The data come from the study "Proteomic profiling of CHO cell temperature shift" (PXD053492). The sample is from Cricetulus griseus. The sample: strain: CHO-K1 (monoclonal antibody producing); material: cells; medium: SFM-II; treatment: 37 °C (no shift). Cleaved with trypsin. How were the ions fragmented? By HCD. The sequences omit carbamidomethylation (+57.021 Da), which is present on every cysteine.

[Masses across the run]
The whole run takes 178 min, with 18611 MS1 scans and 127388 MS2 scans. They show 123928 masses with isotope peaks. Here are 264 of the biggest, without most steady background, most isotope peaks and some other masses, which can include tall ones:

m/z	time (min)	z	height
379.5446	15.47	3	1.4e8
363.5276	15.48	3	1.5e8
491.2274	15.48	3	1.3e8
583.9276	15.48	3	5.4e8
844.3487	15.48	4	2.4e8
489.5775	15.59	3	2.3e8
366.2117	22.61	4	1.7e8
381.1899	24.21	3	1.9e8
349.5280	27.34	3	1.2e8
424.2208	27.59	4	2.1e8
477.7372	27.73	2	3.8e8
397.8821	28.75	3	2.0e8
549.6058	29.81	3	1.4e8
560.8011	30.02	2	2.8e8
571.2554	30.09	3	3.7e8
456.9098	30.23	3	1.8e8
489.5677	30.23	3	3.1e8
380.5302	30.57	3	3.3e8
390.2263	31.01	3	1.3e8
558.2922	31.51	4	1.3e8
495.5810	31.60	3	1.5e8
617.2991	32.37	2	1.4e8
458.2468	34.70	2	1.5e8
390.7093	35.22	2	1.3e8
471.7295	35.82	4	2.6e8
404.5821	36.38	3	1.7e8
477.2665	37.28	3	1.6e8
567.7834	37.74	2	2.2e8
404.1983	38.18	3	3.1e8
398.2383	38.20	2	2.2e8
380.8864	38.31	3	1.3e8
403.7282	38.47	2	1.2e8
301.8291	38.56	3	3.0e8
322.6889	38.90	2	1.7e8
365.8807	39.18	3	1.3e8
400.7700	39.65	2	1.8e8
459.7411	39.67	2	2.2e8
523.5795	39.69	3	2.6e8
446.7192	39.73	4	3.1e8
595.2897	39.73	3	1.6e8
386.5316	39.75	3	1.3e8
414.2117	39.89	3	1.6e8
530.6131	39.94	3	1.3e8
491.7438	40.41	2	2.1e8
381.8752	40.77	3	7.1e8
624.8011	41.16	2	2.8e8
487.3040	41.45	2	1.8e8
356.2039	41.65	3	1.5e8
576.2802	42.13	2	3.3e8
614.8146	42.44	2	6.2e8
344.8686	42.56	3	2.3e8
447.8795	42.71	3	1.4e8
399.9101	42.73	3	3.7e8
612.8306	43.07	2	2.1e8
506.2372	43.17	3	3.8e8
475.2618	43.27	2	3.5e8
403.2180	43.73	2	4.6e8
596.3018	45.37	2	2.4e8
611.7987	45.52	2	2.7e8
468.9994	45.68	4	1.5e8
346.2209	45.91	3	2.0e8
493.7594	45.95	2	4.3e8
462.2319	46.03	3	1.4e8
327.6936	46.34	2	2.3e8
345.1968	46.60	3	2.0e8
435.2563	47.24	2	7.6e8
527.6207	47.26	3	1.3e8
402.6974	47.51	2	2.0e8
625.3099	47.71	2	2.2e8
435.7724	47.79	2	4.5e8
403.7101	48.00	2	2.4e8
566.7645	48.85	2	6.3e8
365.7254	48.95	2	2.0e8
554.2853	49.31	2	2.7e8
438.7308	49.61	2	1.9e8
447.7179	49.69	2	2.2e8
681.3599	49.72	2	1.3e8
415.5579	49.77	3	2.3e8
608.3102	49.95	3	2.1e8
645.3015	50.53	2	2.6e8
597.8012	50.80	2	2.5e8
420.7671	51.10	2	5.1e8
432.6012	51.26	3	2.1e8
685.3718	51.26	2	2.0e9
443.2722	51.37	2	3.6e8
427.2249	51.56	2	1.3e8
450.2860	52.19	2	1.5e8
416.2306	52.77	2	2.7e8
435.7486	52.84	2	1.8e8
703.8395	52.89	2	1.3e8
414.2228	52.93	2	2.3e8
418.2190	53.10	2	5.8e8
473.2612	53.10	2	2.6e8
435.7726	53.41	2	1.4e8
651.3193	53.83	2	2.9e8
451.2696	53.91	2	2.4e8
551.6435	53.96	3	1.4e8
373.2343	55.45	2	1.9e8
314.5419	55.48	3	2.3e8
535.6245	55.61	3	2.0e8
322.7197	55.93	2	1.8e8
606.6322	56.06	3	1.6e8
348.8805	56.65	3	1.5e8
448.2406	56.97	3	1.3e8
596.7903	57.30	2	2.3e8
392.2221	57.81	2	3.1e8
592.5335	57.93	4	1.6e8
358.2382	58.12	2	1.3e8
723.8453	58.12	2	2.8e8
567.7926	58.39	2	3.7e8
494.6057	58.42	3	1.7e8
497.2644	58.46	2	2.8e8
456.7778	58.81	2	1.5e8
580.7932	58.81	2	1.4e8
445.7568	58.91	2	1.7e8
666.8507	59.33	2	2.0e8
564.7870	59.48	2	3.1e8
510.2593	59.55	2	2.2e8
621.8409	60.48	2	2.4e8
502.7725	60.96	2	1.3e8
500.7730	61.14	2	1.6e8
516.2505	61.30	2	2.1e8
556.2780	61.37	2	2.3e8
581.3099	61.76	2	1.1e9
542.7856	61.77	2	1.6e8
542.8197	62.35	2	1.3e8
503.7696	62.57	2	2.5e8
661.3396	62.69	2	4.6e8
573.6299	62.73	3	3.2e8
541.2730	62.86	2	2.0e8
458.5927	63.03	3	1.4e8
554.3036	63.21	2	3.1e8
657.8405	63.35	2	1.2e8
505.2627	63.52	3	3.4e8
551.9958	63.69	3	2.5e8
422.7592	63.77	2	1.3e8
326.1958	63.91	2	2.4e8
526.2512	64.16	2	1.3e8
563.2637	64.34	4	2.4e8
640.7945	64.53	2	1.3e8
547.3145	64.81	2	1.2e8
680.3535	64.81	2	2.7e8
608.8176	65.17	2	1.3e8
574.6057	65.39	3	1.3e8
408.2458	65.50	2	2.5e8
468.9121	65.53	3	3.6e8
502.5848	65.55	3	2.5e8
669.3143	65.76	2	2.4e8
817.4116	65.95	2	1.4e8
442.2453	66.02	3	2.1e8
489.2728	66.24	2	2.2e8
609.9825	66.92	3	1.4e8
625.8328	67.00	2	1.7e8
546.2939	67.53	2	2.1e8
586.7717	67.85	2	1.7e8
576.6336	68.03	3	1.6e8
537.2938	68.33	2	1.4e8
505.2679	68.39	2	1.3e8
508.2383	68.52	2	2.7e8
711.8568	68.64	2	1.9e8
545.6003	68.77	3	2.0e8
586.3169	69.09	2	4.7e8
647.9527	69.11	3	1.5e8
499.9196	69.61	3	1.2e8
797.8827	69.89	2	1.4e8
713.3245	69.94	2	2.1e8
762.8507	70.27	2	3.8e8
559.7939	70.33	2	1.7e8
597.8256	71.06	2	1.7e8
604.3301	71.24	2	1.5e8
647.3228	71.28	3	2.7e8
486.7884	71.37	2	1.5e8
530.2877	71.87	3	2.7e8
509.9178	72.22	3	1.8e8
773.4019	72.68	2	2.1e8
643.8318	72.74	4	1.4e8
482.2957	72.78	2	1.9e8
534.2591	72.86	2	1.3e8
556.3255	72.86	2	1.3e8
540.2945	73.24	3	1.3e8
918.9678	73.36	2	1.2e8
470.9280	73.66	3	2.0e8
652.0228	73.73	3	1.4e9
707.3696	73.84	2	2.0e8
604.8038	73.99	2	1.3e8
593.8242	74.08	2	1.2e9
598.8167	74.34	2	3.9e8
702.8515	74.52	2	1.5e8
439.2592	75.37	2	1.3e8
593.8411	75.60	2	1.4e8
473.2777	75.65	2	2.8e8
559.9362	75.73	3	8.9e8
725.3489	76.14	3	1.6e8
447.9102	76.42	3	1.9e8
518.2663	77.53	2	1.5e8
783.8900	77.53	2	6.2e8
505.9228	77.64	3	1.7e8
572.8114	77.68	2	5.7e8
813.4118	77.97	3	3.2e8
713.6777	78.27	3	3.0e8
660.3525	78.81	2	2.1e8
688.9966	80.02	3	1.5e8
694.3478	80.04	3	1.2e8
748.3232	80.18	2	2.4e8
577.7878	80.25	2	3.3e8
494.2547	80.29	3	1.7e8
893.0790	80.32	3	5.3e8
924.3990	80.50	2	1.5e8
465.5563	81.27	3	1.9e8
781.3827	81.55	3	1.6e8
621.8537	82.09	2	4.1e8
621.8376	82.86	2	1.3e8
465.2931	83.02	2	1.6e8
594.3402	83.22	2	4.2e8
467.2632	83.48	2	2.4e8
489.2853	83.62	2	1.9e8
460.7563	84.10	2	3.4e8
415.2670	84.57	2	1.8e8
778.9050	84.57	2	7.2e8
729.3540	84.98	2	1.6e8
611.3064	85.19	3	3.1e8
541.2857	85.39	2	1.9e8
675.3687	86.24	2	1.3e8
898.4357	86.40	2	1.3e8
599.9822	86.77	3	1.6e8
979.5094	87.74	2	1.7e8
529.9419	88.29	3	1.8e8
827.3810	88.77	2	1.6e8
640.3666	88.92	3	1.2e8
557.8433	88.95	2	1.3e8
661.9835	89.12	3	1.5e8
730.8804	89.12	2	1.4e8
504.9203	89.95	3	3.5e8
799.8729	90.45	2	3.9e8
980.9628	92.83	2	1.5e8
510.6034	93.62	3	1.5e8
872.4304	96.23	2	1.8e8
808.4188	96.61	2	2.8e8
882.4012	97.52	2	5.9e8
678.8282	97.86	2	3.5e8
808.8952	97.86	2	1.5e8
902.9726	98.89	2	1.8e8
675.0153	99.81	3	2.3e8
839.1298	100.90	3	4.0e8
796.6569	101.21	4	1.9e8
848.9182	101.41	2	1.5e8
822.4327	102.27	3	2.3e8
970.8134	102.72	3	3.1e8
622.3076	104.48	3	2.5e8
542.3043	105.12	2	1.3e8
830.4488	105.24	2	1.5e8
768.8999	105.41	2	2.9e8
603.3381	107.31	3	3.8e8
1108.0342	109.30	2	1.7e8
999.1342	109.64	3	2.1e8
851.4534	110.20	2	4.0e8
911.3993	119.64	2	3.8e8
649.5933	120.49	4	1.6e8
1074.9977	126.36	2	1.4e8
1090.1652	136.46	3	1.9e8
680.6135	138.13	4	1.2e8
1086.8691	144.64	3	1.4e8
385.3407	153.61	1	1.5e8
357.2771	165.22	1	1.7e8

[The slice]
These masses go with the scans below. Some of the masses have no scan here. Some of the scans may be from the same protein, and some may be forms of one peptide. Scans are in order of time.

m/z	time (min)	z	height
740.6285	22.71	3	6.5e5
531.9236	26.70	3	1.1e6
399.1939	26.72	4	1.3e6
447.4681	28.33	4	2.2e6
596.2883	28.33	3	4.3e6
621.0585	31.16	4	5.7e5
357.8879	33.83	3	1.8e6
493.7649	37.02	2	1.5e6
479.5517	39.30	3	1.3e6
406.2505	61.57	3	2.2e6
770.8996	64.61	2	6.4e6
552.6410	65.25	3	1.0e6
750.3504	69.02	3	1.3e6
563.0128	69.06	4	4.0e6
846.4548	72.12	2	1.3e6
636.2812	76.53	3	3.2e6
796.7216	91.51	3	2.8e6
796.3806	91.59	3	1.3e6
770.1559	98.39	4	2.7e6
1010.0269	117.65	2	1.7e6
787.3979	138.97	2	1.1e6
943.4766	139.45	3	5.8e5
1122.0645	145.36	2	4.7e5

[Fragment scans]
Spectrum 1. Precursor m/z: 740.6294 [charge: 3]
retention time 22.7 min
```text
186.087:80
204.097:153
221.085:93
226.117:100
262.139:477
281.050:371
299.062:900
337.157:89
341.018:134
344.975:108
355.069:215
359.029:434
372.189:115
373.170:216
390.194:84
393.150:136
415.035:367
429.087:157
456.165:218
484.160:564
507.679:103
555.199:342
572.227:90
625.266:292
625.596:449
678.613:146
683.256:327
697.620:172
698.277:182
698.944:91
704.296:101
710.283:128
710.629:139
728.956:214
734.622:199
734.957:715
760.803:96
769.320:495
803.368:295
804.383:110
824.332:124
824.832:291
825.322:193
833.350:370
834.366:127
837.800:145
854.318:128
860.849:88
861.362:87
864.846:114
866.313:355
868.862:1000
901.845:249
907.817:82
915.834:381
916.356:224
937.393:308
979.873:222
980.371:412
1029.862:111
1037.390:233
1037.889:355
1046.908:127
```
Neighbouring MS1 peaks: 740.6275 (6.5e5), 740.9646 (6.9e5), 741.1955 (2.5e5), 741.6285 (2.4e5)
Fragment matches: 262.14 = y(2), 390.19 = y(3), 803.37 = y(7), 769.32 = y(13)++, 833.35 = y(14)++, 868.86 = y(15)++, 937.39 = y(16)++, 625.27 = y(16)+++, 678.61 = y(17)+++, 697.62 = y(18)+++, 484.16 = b(4), 555.20 = b(5), 683.26 = b(6), 854.32 = b(8), 507.68 = b(9)++, 837.80 = b(14)++, 866.31 = b(15)++, 979.87 = b(17)++, 1037.39 = b(18)++, 372.19 = y(3)-H2O, 373.17 = y(3)-NH3, 760.80 = y(13)-NH3++, 824.33 = y(14)-H2O++, 824.83 = y(14)-NH3++, 456.17 = a(4), 734.62 = parent-H2O+++, 734.96 = parent-NH3+++, 186.09 = internal-QG, 625.60 = y(16)+++ iso1, 980.37 = b(17)++ iso1, 1037.89 = b(18)++ iso1
ID: (ac)-SGCHAQGNCCSRPCGVQDK
Conf.: 0.99

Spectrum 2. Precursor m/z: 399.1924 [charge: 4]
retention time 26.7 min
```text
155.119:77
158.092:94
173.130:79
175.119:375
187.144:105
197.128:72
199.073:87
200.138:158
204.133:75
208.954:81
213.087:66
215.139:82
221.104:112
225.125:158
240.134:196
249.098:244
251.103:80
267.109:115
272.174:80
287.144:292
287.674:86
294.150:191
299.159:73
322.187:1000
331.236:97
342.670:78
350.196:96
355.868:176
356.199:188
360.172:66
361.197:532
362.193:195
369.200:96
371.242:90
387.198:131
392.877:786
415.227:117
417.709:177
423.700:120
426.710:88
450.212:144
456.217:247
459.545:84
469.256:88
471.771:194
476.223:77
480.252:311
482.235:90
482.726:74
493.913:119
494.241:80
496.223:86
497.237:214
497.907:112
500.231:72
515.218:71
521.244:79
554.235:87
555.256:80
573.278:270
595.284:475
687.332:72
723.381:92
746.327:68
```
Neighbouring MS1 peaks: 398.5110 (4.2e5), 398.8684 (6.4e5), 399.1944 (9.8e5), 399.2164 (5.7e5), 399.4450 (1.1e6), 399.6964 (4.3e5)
Fragment matches: 175.12 = y(1), 322.19 = y(2), 480.25 = y(4), 595.28 = y(5), 723.38 = y(6), 362.19 = y(6)++, 426.71 = y(7)++, 456.22 = y(11)+++, 493.91 = y(12)+++, 158.09 = y(1)-NH3, 417.71 = y(7)-H2O++, 482.73 = y(8)-NH3++, 482.24 = b(4)-NH3, 200.14 = a(2), 515.22 = internal-RDNE
ID: NIRDNEEKDSAFR
Conf.: 0.90

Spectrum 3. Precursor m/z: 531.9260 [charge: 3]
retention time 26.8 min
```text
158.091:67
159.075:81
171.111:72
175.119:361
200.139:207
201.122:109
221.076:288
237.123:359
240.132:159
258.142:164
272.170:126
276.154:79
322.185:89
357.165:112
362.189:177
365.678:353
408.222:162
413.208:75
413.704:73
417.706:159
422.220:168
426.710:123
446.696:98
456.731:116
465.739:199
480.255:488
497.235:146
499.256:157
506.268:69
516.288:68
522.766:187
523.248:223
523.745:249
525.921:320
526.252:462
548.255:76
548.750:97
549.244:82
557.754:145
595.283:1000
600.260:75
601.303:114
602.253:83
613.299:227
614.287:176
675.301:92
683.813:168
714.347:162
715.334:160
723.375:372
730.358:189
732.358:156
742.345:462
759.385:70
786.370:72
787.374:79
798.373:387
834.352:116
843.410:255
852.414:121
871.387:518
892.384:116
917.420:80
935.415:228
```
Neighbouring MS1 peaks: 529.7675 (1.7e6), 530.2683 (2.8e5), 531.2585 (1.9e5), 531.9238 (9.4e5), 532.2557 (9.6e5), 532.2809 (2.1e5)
The same neutral mass as scan 2, in a different charge state and at about the same time. Shared peaks include scan 2's y(1), y(2), y(4), y(5), y(6), y(6)++ and y(7)++.
Fragment matches: 175.12 = y(1), 322.19 = y(2), 480.26 = y(4), 595.28 = y(5), 723.38 = y(6), 362.19 = y(6)++, 852.41 = y(7), 426.71 = y(7)++, 548.26 = y(9)++, 683.81 = y(11)++, 499.26 = b(4), 613.30 = b(5), 742.35 = b(6), 871.39 = b(7), 557.75 = b(9)++, 158.09 = y(1)-NH3, 417.71 = y(7)-H2O++, 675.30 = y(11)-NH3++, 548.75 = b(9)-H2O++, 549.24 = b(9)-NH3++, 200.14 = a(2), 714.35 = a(6), 525.92 = parent-H2O+++, 526.25 = parent-NH3+++, 159.08 = internal-SA, 240.13 = internal-EK-H2O, 258.14 = internal-EK
ID: NIRDNEEKDSAFR
Conf.: 0.99

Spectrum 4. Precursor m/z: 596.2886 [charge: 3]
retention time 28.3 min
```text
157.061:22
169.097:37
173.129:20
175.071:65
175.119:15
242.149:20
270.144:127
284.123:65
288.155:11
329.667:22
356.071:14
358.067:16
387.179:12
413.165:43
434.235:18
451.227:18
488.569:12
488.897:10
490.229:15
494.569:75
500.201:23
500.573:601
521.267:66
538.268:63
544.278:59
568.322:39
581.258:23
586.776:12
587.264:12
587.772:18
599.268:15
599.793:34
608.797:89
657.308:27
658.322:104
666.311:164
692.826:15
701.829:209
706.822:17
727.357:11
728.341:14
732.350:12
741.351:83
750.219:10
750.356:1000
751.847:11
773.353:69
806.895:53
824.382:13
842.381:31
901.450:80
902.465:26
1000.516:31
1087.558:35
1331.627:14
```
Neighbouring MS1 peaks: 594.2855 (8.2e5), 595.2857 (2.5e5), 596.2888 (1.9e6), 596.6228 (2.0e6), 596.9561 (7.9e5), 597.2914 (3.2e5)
Fragment matches: 175.12 = y(1), 434.24 = y(4), 521.27 = y(5), 658.32 = y(6), 329.67 = y(6)++, 773.35 = y(7), 387.18 = y(7)++, 901.45 = y(8), 451.23 = y(8)++, 1000.52 = y(9), 1087.56 = y(10), 544.28 = y(10)++, 608.80 = y(11)++, 1331.63 = y(12), 666.31 = y(12)++, 701.83 = y(13)++, 750.36 = y(14)++, 500.57 = y(14)+++, 806.90 = y(15)++, 538.27 = y(15)+++, 175.07 = b(2), 288.16 = b(3), 599.79 = y(11)-H2O++, 657.31 = y(12)-H2O++, 692.83 = y(13)-H2O++, 741.35 = y(14)-H2O++, 157.06 = b(2)-H2O, 270.14 = b(3)-H2O, 169.10 = internal-PA, 284.12 = internal-PAD, 413.17 = internal-PADE, 500.20 = internal-PADES, 599.27 = internal-PADESV
ID: SSLPADESVKDHSTTGR
Conf.: 0.99

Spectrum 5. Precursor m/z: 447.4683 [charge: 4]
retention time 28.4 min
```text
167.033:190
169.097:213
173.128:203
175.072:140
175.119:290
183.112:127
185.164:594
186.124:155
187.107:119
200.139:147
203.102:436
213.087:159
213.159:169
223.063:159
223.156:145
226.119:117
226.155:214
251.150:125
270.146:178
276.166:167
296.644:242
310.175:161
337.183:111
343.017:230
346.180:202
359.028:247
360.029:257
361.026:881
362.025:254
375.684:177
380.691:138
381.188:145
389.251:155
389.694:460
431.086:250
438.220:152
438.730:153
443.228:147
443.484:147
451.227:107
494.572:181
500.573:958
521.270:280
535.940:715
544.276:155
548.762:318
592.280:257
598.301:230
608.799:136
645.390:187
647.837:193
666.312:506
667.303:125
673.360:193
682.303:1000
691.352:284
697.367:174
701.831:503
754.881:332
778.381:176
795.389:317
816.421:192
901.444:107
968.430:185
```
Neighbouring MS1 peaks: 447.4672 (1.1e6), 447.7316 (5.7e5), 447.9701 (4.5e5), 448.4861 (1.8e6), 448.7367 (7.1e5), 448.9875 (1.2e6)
The same neutral mass as scan 4, in a different charge state and at about the same time. Recurring here: that scan's y(5), y(8), y(8)++, y(10)++, y(11)++, y(12)++, y(13)++ and y(14)+++.
Fragment matches: 175.12 = y(1), 521.27 = y(5), 901.44 = y(8), 451.23 = y(8)++, 544.28 = y(10)++, 608.80 = y(11)++, 666.31 = y(12)++, 701.83 = y(13)++, 500.57 = y(14)+++, 375.68 = y(14)++++, 175.07 = b(2), 270.15 = b(3)-H2O, 682.30 = b(7)-H2O, 381.19 = internal-KDH
ID: SSLPADESVKDHSTTGR
Conf.: 0.99

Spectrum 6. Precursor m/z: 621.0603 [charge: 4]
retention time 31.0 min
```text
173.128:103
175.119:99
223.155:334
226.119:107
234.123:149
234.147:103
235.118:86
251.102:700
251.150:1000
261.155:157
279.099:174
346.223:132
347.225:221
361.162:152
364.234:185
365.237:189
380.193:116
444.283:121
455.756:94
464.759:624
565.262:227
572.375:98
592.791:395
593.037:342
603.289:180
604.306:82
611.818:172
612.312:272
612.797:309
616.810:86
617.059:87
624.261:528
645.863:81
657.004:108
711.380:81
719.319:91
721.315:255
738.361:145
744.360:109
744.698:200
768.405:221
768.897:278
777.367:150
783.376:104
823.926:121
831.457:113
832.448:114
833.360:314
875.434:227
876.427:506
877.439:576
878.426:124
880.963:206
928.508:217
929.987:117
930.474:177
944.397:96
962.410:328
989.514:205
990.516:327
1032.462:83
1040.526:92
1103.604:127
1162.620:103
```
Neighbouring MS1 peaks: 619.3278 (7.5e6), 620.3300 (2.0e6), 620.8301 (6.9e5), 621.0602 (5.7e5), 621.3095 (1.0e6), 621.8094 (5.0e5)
Fragment matches: 234.15 = y(2), 347.23 = y(3), 444.28 = y(4), 572.38 = y(5), 831.46 = y(8), 928.51 = y(9), 464.76 = y(9)++, 1162.62 = y(11), 645.86 = y(12)++, 711.38 = y(13)++, 768.41 = y(14)++, 880.96 = y(16)++, 744.36 = y(20)+++, 592.79 = y(21)++++, 251.15 = b(2), 380.19 = b(3), 624.26 = b(5), 721.32 = b(6), 361.16 = b(6)++, 777.37 = b(13)++, 455.76 = y(9)-H2O++, 823.93 = y(15)-NH3++, 223.16 = a(2), 616.81 = parent-NH3++++, 593.04 = y(21)++++ iso1, 617.06 = parent-NH3++++ iso1, 744.70 = y(20)+++ iso1
ID: LHEDEPPQNMKPHPGSDKPLSK
Conf.: 0.99

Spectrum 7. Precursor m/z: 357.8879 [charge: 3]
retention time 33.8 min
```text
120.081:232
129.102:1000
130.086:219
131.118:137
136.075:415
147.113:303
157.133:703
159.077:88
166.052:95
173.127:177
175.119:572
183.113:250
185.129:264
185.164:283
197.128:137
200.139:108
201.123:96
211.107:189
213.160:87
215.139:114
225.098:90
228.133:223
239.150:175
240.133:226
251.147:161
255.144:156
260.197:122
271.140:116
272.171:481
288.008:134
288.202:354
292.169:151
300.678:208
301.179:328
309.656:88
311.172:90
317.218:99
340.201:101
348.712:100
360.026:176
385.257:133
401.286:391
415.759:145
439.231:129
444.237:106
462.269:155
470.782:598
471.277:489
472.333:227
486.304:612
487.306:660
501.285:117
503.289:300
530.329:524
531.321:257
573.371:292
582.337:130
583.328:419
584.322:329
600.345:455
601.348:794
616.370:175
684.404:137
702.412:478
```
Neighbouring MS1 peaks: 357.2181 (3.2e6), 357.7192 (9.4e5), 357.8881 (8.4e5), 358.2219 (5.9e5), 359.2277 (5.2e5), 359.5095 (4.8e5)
Fragment matches: 175.12 = y(1), 288.20 = y(2), 401.29 = y(3), 573.37 = y(5), 702.41 = y(6), 415.76 = y(7)++, 684.40 = y(6)-H2O, 470.78 = y(8)-H2O++, 471.28 = y(8)-NH3++
ID: IQKETALLR
Conf.: 0.99

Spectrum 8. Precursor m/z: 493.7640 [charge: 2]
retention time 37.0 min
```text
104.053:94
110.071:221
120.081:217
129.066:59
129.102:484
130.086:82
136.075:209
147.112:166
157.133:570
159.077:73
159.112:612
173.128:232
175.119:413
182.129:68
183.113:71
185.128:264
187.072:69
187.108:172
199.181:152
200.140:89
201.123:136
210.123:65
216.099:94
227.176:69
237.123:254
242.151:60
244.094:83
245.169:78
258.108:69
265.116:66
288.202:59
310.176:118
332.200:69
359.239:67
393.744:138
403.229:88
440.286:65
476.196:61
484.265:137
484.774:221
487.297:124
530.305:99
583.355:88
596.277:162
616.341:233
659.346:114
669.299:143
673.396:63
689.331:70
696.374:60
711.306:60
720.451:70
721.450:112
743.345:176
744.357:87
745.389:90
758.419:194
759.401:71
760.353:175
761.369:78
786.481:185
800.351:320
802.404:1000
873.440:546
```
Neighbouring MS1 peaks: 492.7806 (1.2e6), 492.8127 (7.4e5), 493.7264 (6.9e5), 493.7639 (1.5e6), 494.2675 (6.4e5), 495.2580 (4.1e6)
Fragment matches: 175.12 = y(1), 288.20 = y(2), 359.24 = y(3), 487.30 = y(4), 616.34 = y(5), 745.39 = y(6), 802.40 = y(7), 873.44 = y(8), 185.13 = b(2), 242.15 = b(3), 157.13 = a(2), 258.11 = internal-AGE
ID: LAGEEQALR
Conf.: 0.99

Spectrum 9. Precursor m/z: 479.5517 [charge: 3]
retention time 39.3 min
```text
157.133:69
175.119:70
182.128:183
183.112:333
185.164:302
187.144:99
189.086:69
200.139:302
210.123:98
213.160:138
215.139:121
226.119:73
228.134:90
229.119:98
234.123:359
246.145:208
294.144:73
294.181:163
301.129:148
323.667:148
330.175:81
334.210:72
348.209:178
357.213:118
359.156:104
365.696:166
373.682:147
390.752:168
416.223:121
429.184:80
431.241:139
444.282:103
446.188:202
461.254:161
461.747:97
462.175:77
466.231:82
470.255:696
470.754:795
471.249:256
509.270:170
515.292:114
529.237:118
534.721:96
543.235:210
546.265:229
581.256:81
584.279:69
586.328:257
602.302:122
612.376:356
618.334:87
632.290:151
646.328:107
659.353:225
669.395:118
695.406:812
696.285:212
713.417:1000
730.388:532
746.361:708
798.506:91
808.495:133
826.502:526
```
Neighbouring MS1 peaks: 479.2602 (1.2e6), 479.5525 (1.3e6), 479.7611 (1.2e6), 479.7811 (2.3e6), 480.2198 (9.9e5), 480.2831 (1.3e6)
Fragment matches: 359.16 = b(3), 446.19 = b(4), 543.24 = b(5), 226.12 = b(2)-H2O, 534.72 = b(9)-NH3++
ID: DKDSPNQYHYVA
Conf.: 0.90
Probable co-eluting peptide: QVALDHFK/2 at m/z 479.26, with 228.13 = b(2), 294.18 = y(2), 431.24 = y(3), 546.27 = y(4), 659.35 = y(5), 730.39 = y(6)

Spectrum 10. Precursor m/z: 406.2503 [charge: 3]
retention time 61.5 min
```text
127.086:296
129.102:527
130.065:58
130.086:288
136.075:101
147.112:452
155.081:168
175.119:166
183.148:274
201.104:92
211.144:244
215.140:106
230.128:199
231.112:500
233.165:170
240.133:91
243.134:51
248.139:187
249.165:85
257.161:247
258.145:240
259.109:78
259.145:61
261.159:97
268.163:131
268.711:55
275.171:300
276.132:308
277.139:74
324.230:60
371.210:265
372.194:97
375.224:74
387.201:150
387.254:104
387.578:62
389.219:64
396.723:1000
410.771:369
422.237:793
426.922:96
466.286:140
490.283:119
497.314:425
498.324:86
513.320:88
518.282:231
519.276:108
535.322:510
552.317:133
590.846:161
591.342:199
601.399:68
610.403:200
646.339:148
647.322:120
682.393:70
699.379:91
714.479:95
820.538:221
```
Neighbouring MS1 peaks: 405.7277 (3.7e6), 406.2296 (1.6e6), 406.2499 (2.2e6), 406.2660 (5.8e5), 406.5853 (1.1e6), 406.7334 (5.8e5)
Fragment matches: 175.12 = y(1), 497.31 = y(4), 249.17 = y(4)++, 610.40 = y(5), 820.54 = y(7), 410.77 = y(7)++, 155.08 = b(2), 268.16 = b(3), 466.29 = y(8)-H2O++, 127.09 = a(2)
ID: GPLEPILPKPR
Conf.: 0.99

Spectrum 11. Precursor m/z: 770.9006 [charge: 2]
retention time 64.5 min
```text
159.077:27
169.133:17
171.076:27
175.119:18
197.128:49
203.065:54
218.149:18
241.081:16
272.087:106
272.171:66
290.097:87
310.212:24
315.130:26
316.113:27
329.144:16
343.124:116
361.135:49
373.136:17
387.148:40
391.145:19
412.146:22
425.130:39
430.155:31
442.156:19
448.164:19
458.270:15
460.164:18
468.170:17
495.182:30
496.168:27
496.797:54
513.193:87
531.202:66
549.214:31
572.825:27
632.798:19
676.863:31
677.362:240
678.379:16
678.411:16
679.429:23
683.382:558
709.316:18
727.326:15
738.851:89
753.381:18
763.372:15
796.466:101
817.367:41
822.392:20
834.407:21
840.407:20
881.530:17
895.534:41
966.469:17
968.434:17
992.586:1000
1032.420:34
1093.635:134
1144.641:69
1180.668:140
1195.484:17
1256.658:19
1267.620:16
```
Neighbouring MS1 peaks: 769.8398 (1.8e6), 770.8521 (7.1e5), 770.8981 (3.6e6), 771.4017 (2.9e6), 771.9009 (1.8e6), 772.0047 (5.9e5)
Fragment matches: 175.12 = y(1), 272.17 = y(2), 458.27 = y(4), 683.38 = y(6), 796.47 = y(7), 895.53 = y(8), 992.59 = y(9), 496.80 = y(9)++, 1093.64 = y(10), 1180.67 = y(11), 203.07 = b(2), 290.10 = b(3), 361.14 = b(4), 448.16 = b(5), 549.21 = b(6), 272.09 = b(3)-H2O, 343.12 = b(4)-H2O, 430.16 = b(5)-H2O, 531.20 = b(6)-H2O, 727.33 = b(8)-H2O, 840.41 = b(9)-H2O, 159.08 = internal-SA, 169.13 = internal-PV-CO, 197.13 = internal-PV, 310.21 = internal-PVI
ID: SDSASTPVIPQSVPR
Conf.: 0.99

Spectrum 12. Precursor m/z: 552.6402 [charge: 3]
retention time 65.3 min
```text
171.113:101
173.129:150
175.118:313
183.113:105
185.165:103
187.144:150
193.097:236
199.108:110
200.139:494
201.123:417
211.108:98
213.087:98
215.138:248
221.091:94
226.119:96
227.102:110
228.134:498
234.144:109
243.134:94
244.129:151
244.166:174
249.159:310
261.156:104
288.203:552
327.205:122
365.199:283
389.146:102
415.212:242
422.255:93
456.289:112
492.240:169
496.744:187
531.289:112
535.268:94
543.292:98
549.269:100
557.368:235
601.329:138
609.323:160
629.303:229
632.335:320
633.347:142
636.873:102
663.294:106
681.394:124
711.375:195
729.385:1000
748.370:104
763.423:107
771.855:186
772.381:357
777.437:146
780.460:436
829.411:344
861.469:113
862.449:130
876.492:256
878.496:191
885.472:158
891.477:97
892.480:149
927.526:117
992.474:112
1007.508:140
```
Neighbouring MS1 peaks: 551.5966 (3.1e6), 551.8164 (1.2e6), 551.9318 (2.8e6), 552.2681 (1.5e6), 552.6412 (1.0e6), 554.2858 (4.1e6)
Fragment matches: 175.12 = y(1), 288.20 = y(2), 531.29 = y(4), 632.34 = y(5), 729.39 = y(6), 365.20 = y(6)++, 228.13 = b(2), 327.21 = b(3), 681.39 = b(6), 780.46 = b(7), 927.53 = b(8), 711.38 = y(6)-H2O, 211.11 = b(2)-NH3, 763.42 = b(7)-NH3, 200.14 = a(2)
ID: VQVKPEVFPTQDIR
Conf.: 0.99

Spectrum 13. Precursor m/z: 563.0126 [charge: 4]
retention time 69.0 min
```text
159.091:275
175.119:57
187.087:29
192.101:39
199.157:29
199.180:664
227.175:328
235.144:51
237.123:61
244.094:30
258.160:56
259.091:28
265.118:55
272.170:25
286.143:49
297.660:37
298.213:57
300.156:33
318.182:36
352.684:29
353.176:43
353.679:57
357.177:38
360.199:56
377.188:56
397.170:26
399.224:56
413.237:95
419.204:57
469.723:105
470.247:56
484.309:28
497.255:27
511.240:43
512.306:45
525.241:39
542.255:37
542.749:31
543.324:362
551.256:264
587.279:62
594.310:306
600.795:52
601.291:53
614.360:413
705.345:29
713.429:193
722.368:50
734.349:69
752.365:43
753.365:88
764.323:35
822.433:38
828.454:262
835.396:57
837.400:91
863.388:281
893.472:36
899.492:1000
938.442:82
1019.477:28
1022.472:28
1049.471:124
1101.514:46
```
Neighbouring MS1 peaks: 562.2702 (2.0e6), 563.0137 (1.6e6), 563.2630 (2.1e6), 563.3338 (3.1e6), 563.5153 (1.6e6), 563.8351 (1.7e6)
Fragment matches: 175.12 = y(1), 360.20 = y(3), 497.26 = y(4), 594.31 = y(5), 297.66 = y(5)++, 722.37 = y(6), 837.40 = y(7), 419.20 = y(7)++, 938.44 = y(8), 469.72 = y(8)++, 1101.51 = y(9), 551.26 = y(9)++, 600.80 = y(10)++, 587.28 = b(5), 734.35 = b(6), 863.39 = b(7), 1049.47 = b(8), 525.24 = b(8)++, 705.35 = y(6)-NH3, 353.18 = y(6)-NH3++, 542.26 = y(9)-H2O++, 542.75 = y(9)-NH3++, 835.40 = a(7), 159.09 = immonium W
ID: VSREDFEWVYTDQPHANR
Conf.: 0.99
Probable co-eluting peptide: LIADVAPSAIR/2 at m/z 563.33, with 227.18 = b(2), 298.21 = b(3), 413.24 = b(4), 512.31 = b(5), 543.32 = y(5), 614.36 = y(6), 713.43 = y(7), 828.45 = y(8), 899.49 = y(9)

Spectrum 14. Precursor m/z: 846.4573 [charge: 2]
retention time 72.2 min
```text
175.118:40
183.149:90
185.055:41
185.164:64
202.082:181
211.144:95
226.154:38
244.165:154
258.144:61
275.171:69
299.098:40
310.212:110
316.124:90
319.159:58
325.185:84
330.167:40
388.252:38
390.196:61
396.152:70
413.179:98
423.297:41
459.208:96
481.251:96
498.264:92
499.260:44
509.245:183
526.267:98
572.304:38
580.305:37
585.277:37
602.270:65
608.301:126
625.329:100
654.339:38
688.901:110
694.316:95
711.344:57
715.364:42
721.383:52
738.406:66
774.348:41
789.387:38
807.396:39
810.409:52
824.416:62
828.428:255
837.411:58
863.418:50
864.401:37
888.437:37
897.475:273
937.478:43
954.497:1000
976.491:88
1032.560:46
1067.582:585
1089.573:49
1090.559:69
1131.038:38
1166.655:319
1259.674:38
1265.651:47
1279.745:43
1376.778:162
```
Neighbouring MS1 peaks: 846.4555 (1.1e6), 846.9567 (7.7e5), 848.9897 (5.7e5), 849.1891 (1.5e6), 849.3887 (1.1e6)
Fragment matches: none
ID: no peptide assigned

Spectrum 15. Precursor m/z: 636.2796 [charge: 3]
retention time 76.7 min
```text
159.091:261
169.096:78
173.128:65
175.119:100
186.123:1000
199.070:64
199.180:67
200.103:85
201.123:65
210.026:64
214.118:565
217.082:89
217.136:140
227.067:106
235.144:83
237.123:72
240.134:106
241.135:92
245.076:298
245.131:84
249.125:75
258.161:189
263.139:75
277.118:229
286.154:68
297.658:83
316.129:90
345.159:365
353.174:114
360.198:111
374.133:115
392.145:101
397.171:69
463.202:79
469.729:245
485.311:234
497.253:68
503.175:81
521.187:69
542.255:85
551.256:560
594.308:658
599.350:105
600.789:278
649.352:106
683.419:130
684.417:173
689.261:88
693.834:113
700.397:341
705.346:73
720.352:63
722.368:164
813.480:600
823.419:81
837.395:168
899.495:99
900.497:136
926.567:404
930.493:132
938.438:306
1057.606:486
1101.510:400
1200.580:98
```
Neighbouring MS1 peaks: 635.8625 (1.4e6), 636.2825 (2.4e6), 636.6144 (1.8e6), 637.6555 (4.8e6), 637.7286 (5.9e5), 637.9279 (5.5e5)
Relative to scan 13, this peptide measures about 342.20 Da lighter. The peaks in common include scan 13's y(5)++, y(6), y(7), y(8), y(8)++, y(9), y(9)++ and y(10)++. Shifted by that mass: that scan's b(5) to 245.08 (b(2) here), b(6) to 392.15 (b(3) here), b(7) to 521.19 (b(4) here).
Fragment matches: 175.12 = y(1), 360.20 = y(3), 497.25 = y(4), 594.31 = y(5), 297.66 = y(5)++, 722.37 = y(6), 837.40 = y(7), 938.44 = y(8), 469.73 = y(8)++, 1101.51 = y(9), 551.26 = y(9)++, 1200.58 = y(10), 600.79 = y(10)++, 693.83 = y(11)++, 245.08 = b(2), 392.15 = b(3), 521.19 = b(4), 705.35 = y(6)-NH3, 353.17 = y(6)-NH3++, 542.26 = y(9)-H2O++, 227.07 = b(2)-H2O, 374.13 = b(3)-H2O, 503.18 = b(4)-H2O, 689.26 = b(5)-H2O, 217.08 = a(2), 235.14 = internal-VY-CO, 249.13 = internal-FE-CO, 258.16 = internal-WV-CO, 263.14 = internal-VY, 277.12 = internal-FE, 286.15 = internal-WV, 316.13 = internal-EW, 159.09 = immonium W
ID: EDFEWVYTDQPHANR
Conf.: 0.99
Probable co-eluting peptide: NVMILTNPVAAK/2 at m/z 635.86, with 214.12 = b(2), 345.16 = b(3), 599.35 = y(6), 700.40 = y(7), 813.48 = y(8), 926.57 = y(9), 1057.61 = y(10)

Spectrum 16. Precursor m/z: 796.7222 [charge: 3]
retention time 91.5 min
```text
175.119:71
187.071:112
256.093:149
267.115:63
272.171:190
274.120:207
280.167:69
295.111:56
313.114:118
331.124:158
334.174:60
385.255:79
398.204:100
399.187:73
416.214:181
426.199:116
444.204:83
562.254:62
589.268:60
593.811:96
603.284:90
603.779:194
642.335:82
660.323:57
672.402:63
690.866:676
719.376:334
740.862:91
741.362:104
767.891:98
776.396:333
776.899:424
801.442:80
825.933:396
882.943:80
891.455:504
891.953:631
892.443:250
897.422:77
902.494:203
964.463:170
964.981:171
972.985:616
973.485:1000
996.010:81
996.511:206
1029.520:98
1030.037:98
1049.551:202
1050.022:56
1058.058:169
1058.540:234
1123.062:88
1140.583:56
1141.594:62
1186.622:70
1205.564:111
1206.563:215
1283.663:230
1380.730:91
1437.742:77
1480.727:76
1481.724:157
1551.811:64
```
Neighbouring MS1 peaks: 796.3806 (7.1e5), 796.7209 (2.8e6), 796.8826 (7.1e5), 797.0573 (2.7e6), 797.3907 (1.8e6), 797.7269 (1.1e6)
Fragment matches: 175.12 = y(1), 272.17 = y(2), 385.26 = y(3), 672.40 = y(6), 801.44 = y(7), 902.49 = y(8), 1049.55 = y(9), 1186.62 = y(10), 593.81 = y(10)++, 1283.66 = y(11), 642.34 = y(11)++, 1380.73 = y(12), 690.87 = y(12)++, 1437.74 = y(13), 719.38 = y(13)++, 1551.81 = y(14), 776.40 = y(14)++, 825.93 = y(15)++, 891.46 = y(16)++, 972.99 = y(17)++, 1029.52 = y(18)++, 331.12 = b(4), 444.20 = b(5), 767.89 = y(14)-NH3++, 882.94 = y(16)-NH3++, 964.46 = y(17)-NH3++, 256.09 = b(3)-H2O, 313.11 = b(4)-H2O, 426.20 = b(5)-H2O, 589.27 = b(6)-H2O, 416.21 = a(5), 187.07 = internal-EG, 267.12 = internal-YM-CO, 295.11 = internal-YM, 334.17 = internal-GLY, 776.90 = y(14)++ iso1, 891.95 = y(16)++ iso1, 973.49 = y(17)++ iso1
ID: GSEGLYMVNGPPHFTESTVLPR
Conf.: 0.99

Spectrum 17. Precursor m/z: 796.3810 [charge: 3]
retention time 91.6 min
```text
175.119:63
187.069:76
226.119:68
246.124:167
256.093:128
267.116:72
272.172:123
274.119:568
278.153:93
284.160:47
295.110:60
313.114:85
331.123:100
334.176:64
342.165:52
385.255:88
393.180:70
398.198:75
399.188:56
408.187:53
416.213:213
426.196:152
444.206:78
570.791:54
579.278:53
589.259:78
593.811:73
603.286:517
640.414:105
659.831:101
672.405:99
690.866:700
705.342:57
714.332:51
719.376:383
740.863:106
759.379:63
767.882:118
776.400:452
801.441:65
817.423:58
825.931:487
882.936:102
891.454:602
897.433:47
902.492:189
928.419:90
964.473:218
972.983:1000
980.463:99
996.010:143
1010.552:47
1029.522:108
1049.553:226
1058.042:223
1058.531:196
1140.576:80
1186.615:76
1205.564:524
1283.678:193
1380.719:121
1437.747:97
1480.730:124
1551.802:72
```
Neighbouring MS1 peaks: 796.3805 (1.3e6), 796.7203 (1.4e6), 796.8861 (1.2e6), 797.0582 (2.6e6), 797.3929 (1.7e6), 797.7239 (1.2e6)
Fragment matches: none
ID: unknown

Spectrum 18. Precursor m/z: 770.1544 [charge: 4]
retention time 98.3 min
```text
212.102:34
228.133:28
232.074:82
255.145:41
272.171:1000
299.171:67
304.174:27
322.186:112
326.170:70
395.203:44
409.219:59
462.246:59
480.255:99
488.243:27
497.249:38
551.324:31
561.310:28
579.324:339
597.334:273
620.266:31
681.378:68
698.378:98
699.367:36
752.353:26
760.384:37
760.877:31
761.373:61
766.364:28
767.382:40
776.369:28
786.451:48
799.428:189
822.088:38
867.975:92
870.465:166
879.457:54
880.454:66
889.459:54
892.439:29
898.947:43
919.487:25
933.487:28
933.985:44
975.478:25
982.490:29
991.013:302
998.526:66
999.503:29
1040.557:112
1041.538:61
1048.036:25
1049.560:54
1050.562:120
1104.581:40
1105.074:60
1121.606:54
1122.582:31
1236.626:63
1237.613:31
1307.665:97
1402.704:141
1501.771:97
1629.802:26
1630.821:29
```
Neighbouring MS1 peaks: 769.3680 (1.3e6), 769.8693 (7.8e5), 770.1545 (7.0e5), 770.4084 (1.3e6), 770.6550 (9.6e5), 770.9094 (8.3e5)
Fragment matches: 272.17 = y(2), 597.33 = y(5), 299.17 = y(5)++, 698.38 = y(6), 799.43 = y(7), 870.47 = y(8), 998.53 = y(9), 919.49 = y(25)+++, 322.19 = b(3), 409.22 = b(4), 480.26 = b(5), 579.32 = b(6), 497.25 = b(10)++, 681.38 = b(13)++, 786.45 = b(15)++, 867.98 = b(16)++, 991.01 = b(18)++, 1104.58 = b(20)++, 255.15 = y(2)-NH3, 304.17 = b(3)-H2O, 462.25 = b(5)-H2O, 561.31 = b(6)-H2O, 975.48 = b(10)-H2O, 488.24 = b(10)-H2O++, 982.49 = b(18)-NH3++, 551.32 = a(6), 228.13 = internal-VQ, 326.17 = internal-PLD, 395.20 = internal-HSAV, 1105.07 = b(20)++ iso1
ID: AIHSAVPSETVLRPLYMDVQATTPLDPR
Conf.: 0.99

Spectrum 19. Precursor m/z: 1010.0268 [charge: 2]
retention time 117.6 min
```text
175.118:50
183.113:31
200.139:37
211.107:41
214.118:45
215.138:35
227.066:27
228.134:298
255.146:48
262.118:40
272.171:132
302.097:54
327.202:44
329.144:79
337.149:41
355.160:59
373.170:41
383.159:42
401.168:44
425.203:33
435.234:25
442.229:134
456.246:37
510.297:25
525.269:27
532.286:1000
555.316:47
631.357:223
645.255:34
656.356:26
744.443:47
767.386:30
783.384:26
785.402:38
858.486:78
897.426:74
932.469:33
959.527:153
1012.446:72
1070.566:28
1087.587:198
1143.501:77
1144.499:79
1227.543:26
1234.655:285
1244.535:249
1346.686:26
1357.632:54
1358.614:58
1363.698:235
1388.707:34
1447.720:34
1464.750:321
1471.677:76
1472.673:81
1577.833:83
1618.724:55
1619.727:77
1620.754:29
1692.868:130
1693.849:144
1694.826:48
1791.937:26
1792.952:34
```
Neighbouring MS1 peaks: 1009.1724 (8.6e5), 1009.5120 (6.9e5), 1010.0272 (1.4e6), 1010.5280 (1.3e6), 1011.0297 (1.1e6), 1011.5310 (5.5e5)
Fragment matches: none
ID: unknown
A peptide near this m/z would explain some peaks: EDGVFNITMDNTCSLFR/2 at m/z 1009.95, with 175.12 = y(1), 302.10 = b(3), 401.17 = b(4), 783.38 = y(6), 897.43 = y(7), 1012.45 = y(8), 1244.54 = y(10), 1357.63 = y(11)

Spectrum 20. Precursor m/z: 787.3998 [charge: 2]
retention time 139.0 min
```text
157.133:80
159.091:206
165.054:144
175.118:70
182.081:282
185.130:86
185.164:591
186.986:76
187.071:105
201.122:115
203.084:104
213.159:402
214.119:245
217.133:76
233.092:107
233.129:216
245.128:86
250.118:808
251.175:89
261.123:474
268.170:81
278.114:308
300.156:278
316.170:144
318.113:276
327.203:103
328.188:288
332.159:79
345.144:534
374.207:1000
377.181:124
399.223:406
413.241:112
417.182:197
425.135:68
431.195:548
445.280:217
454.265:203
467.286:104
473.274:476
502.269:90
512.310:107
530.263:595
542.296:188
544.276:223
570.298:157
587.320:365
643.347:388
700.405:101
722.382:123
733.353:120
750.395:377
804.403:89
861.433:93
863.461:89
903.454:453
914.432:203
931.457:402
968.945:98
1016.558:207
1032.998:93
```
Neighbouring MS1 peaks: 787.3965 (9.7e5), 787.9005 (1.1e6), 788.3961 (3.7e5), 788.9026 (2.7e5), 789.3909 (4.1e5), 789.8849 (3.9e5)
Fragment matches: 182.08 = y(1), 345.14 = y(2), 931.46 = y(7), 213.16 = b(2), 328.19 = b(3), 399.22 = b(4), 530.26 = b(5), 643.35 = b(6), 903.45 = b(8), 1016.56 = b(9), 914.43 = y(7)-NH3, 722.38 = b(7)-H2O, 185.16 = a(2), 502.27 = a(5), 300.16 = internal-LDA, 316.17 = internal-AML, 318.11 = internal-DAM, 327.20 = internal-LVN, 374.21 = internal-LPY, 377.18 = internal-VNY, 431.20 = internal-LDAM, 473.27 = internal-PYLV, 587.32 = internal-PYLVN
ID: VLDAMLPYLVNYY
Conf.: 0.99

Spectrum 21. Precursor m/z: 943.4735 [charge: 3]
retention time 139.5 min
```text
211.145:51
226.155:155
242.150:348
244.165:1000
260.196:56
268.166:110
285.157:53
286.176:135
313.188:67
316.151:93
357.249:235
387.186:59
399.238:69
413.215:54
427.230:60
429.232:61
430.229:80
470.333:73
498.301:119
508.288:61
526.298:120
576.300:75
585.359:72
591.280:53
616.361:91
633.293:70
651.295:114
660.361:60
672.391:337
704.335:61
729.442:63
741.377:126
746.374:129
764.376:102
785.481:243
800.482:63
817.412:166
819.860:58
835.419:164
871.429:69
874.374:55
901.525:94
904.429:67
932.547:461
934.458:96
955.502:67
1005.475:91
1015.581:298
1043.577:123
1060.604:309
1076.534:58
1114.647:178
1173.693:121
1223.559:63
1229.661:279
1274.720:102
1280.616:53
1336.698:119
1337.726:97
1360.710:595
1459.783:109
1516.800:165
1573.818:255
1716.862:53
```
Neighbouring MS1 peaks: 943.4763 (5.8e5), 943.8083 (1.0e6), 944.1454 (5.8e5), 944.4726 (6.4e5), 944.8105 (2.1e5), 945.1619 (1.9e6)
Fragment matches: 244.17 = y(2), 357.25 = y(3), 470.33 = y(4), 585.36 = y(5), 672.39 = y(6), 785.48 = y(7), 932.55 = y(8), 1060.60 = y(9), 1173.69 = y(10), 1274.72 = y(11), 286.18 = b(3), 651.30 = b(6), 764.38 = b(7), 835.42 = b(8), 1223.56 = b(12), 226.16 = y(2)-H2O, 1043.58 = y(9)-NH3, 1716.86 = y(15)-H2O, 268.17 = b(3)-H2O, 633.29 = b(6)-H2O, 746.37 = b(7)-H2O, 817.41 = b(8)-H2O, 904.43 = b(9)-H2O, 1005.48 = b(10)-H2O, 1076.53 = b(11)-H2O, 211.15 = internal-LP, 242.15 = internal-LQ, 316.15 = internal-SDL, 387.19 = internal-SDLA, 429.23 = internal-LSDI
ID: ALTYSDLASTAEDSETLQFLSDILPK
Conf.: 0.99

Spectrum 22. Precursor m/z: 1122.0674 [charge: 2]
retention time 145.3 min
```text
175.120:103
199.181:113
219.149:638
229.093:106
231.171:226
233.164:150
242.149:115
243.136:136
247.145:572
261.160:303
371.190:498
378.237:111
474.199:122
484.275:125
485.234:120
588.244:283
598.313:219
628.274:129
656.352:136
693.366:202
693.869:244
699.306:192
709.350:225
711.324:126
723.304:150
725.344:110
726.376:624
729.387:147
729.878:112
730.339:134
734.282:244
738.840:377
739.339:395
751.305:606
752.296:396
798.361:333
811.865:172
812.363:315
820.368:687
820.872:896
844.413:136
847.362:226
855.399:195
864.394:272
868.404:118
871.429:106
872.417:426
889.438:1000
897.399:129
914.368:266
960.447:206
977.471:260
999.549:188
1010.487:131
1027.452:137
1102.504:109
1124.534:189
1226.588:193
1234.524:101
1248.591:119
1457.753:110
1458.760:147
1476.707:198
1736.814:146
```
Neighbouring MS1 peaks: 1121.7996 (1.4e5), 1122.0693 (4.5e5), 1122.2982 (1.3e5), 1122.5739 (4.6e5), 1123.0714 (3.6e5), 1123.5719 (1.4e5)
Fragment matches: 231.17 = y(2), 378.24 = y(3), 243.14 = b(2), 371.19 = b(3), 484.28 = b(4), 598.31 = b(5), 726.38 = b(6), 889.44 = b(7), 1248.59 = b(10), 709.35 = b(6)-NH3, 871.43 = b(7)-H2O, 872.42 = b(7)-NH3, 474.20 = internal-PDFN, 485.23 = internal-EQLN, 588.24 = internal-PDFNN, 751.31 = internal-PDFNNY
ID: LEQLNQYPDFNNYLIFVL
Conf.: 0.99

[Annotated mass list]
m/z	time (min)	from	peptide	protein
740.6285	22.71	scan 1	(ac)-SGCHAQGNCCSRPCGVQDK	Apip
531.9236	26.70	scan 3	NIRDNEEKDSAFR	Transportin-1 (A0A061IFX0)
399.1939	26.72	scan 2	NIRDNEEKDSAFR	Transportin-1 (A0A061IFX0)
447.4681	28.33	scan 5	SSLPADESVKDHSTTGR	Sel1l
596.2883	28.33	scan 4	SSLPADESVKDHSTTGR	Sel1l
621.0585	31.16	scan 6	LHEDEPPQNMKPHPGSDKPLSK	Eif2a
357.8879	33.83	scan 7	IQKETALLR	Eif2a
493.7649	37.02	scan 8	LAGEEQALR	Rbck1
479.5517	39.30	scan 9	DKDSPNQYHYVA	Cul4a
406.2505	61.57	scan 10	GPLEPILPKPR	Rbck1
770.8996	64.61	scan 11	SDSASTPVIPQSVPR	Eif2a
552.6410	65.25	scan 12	VQVKPEVFPTQDIR	Rbck1
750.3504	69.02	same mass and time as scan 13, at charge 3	VSREDFEWVYTDQPHANR	Degs1
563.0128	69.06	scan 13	VSREDFEWVYTDQPHANR	Degs1
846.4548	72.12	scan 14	no label	-
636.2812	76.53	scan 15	EDFEWVYTDQPHANR	Degs1
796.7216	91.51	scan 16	GSEGLYMVNGPPHFTESTVLPR	Eif2a
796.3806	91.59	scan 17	no label	-
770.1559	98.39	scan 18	AIHSAVPSETVLRPLYMDVQATTPLDPR	Nfs1
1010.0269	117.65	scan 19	no label	-
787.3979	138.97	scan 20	VLDAMLPYLVNYY	Nfs1
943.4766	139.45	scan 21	ALTYSDLASTAEDSETLQFLSDILPK	Chrac1
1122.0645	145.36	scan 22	LEQLNQYPDFNNYLIFVL	Transportin-1 (A0A061IFX0)

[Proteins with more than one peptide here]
- Scans 2, 3 and 22: 2 peptides of Transportin-1 (H671_2g5755, A0A061IFX0). These scans cover residues 47-64 and 813-825 of its 900 residues.
- Scans 6, 7, 11 and 16: 4 peptides of Eukaryotic translation initiation factor 2A (Eif2a, A0A8C2MH21). These scans cover residues 22-43, 471-492, 513-527 and 575-583 of its 592 residues.
- Scans 8, 10 and 12: 3 peptides of RanBP-type and C3HC4-type zinc finger-containing protein 1 (Rbck1, A0A8C2LYT3). These scans cover residues 43-56, 166-176 and 238-246 of its 508 residues.
- Scans 13 and 15: 2 peptides of Sphingolipid delta(4)-desaturase DES1 (Degs1, A0A3L7HKN4). These scans cover residues 5-22 of its 323 residues.
- Scans 18 and 20: 2 peptides of Cysteine desulfurase (Nfs1, A0A8C2LAY9). These scans cover residues 44-84 of its 456 residues.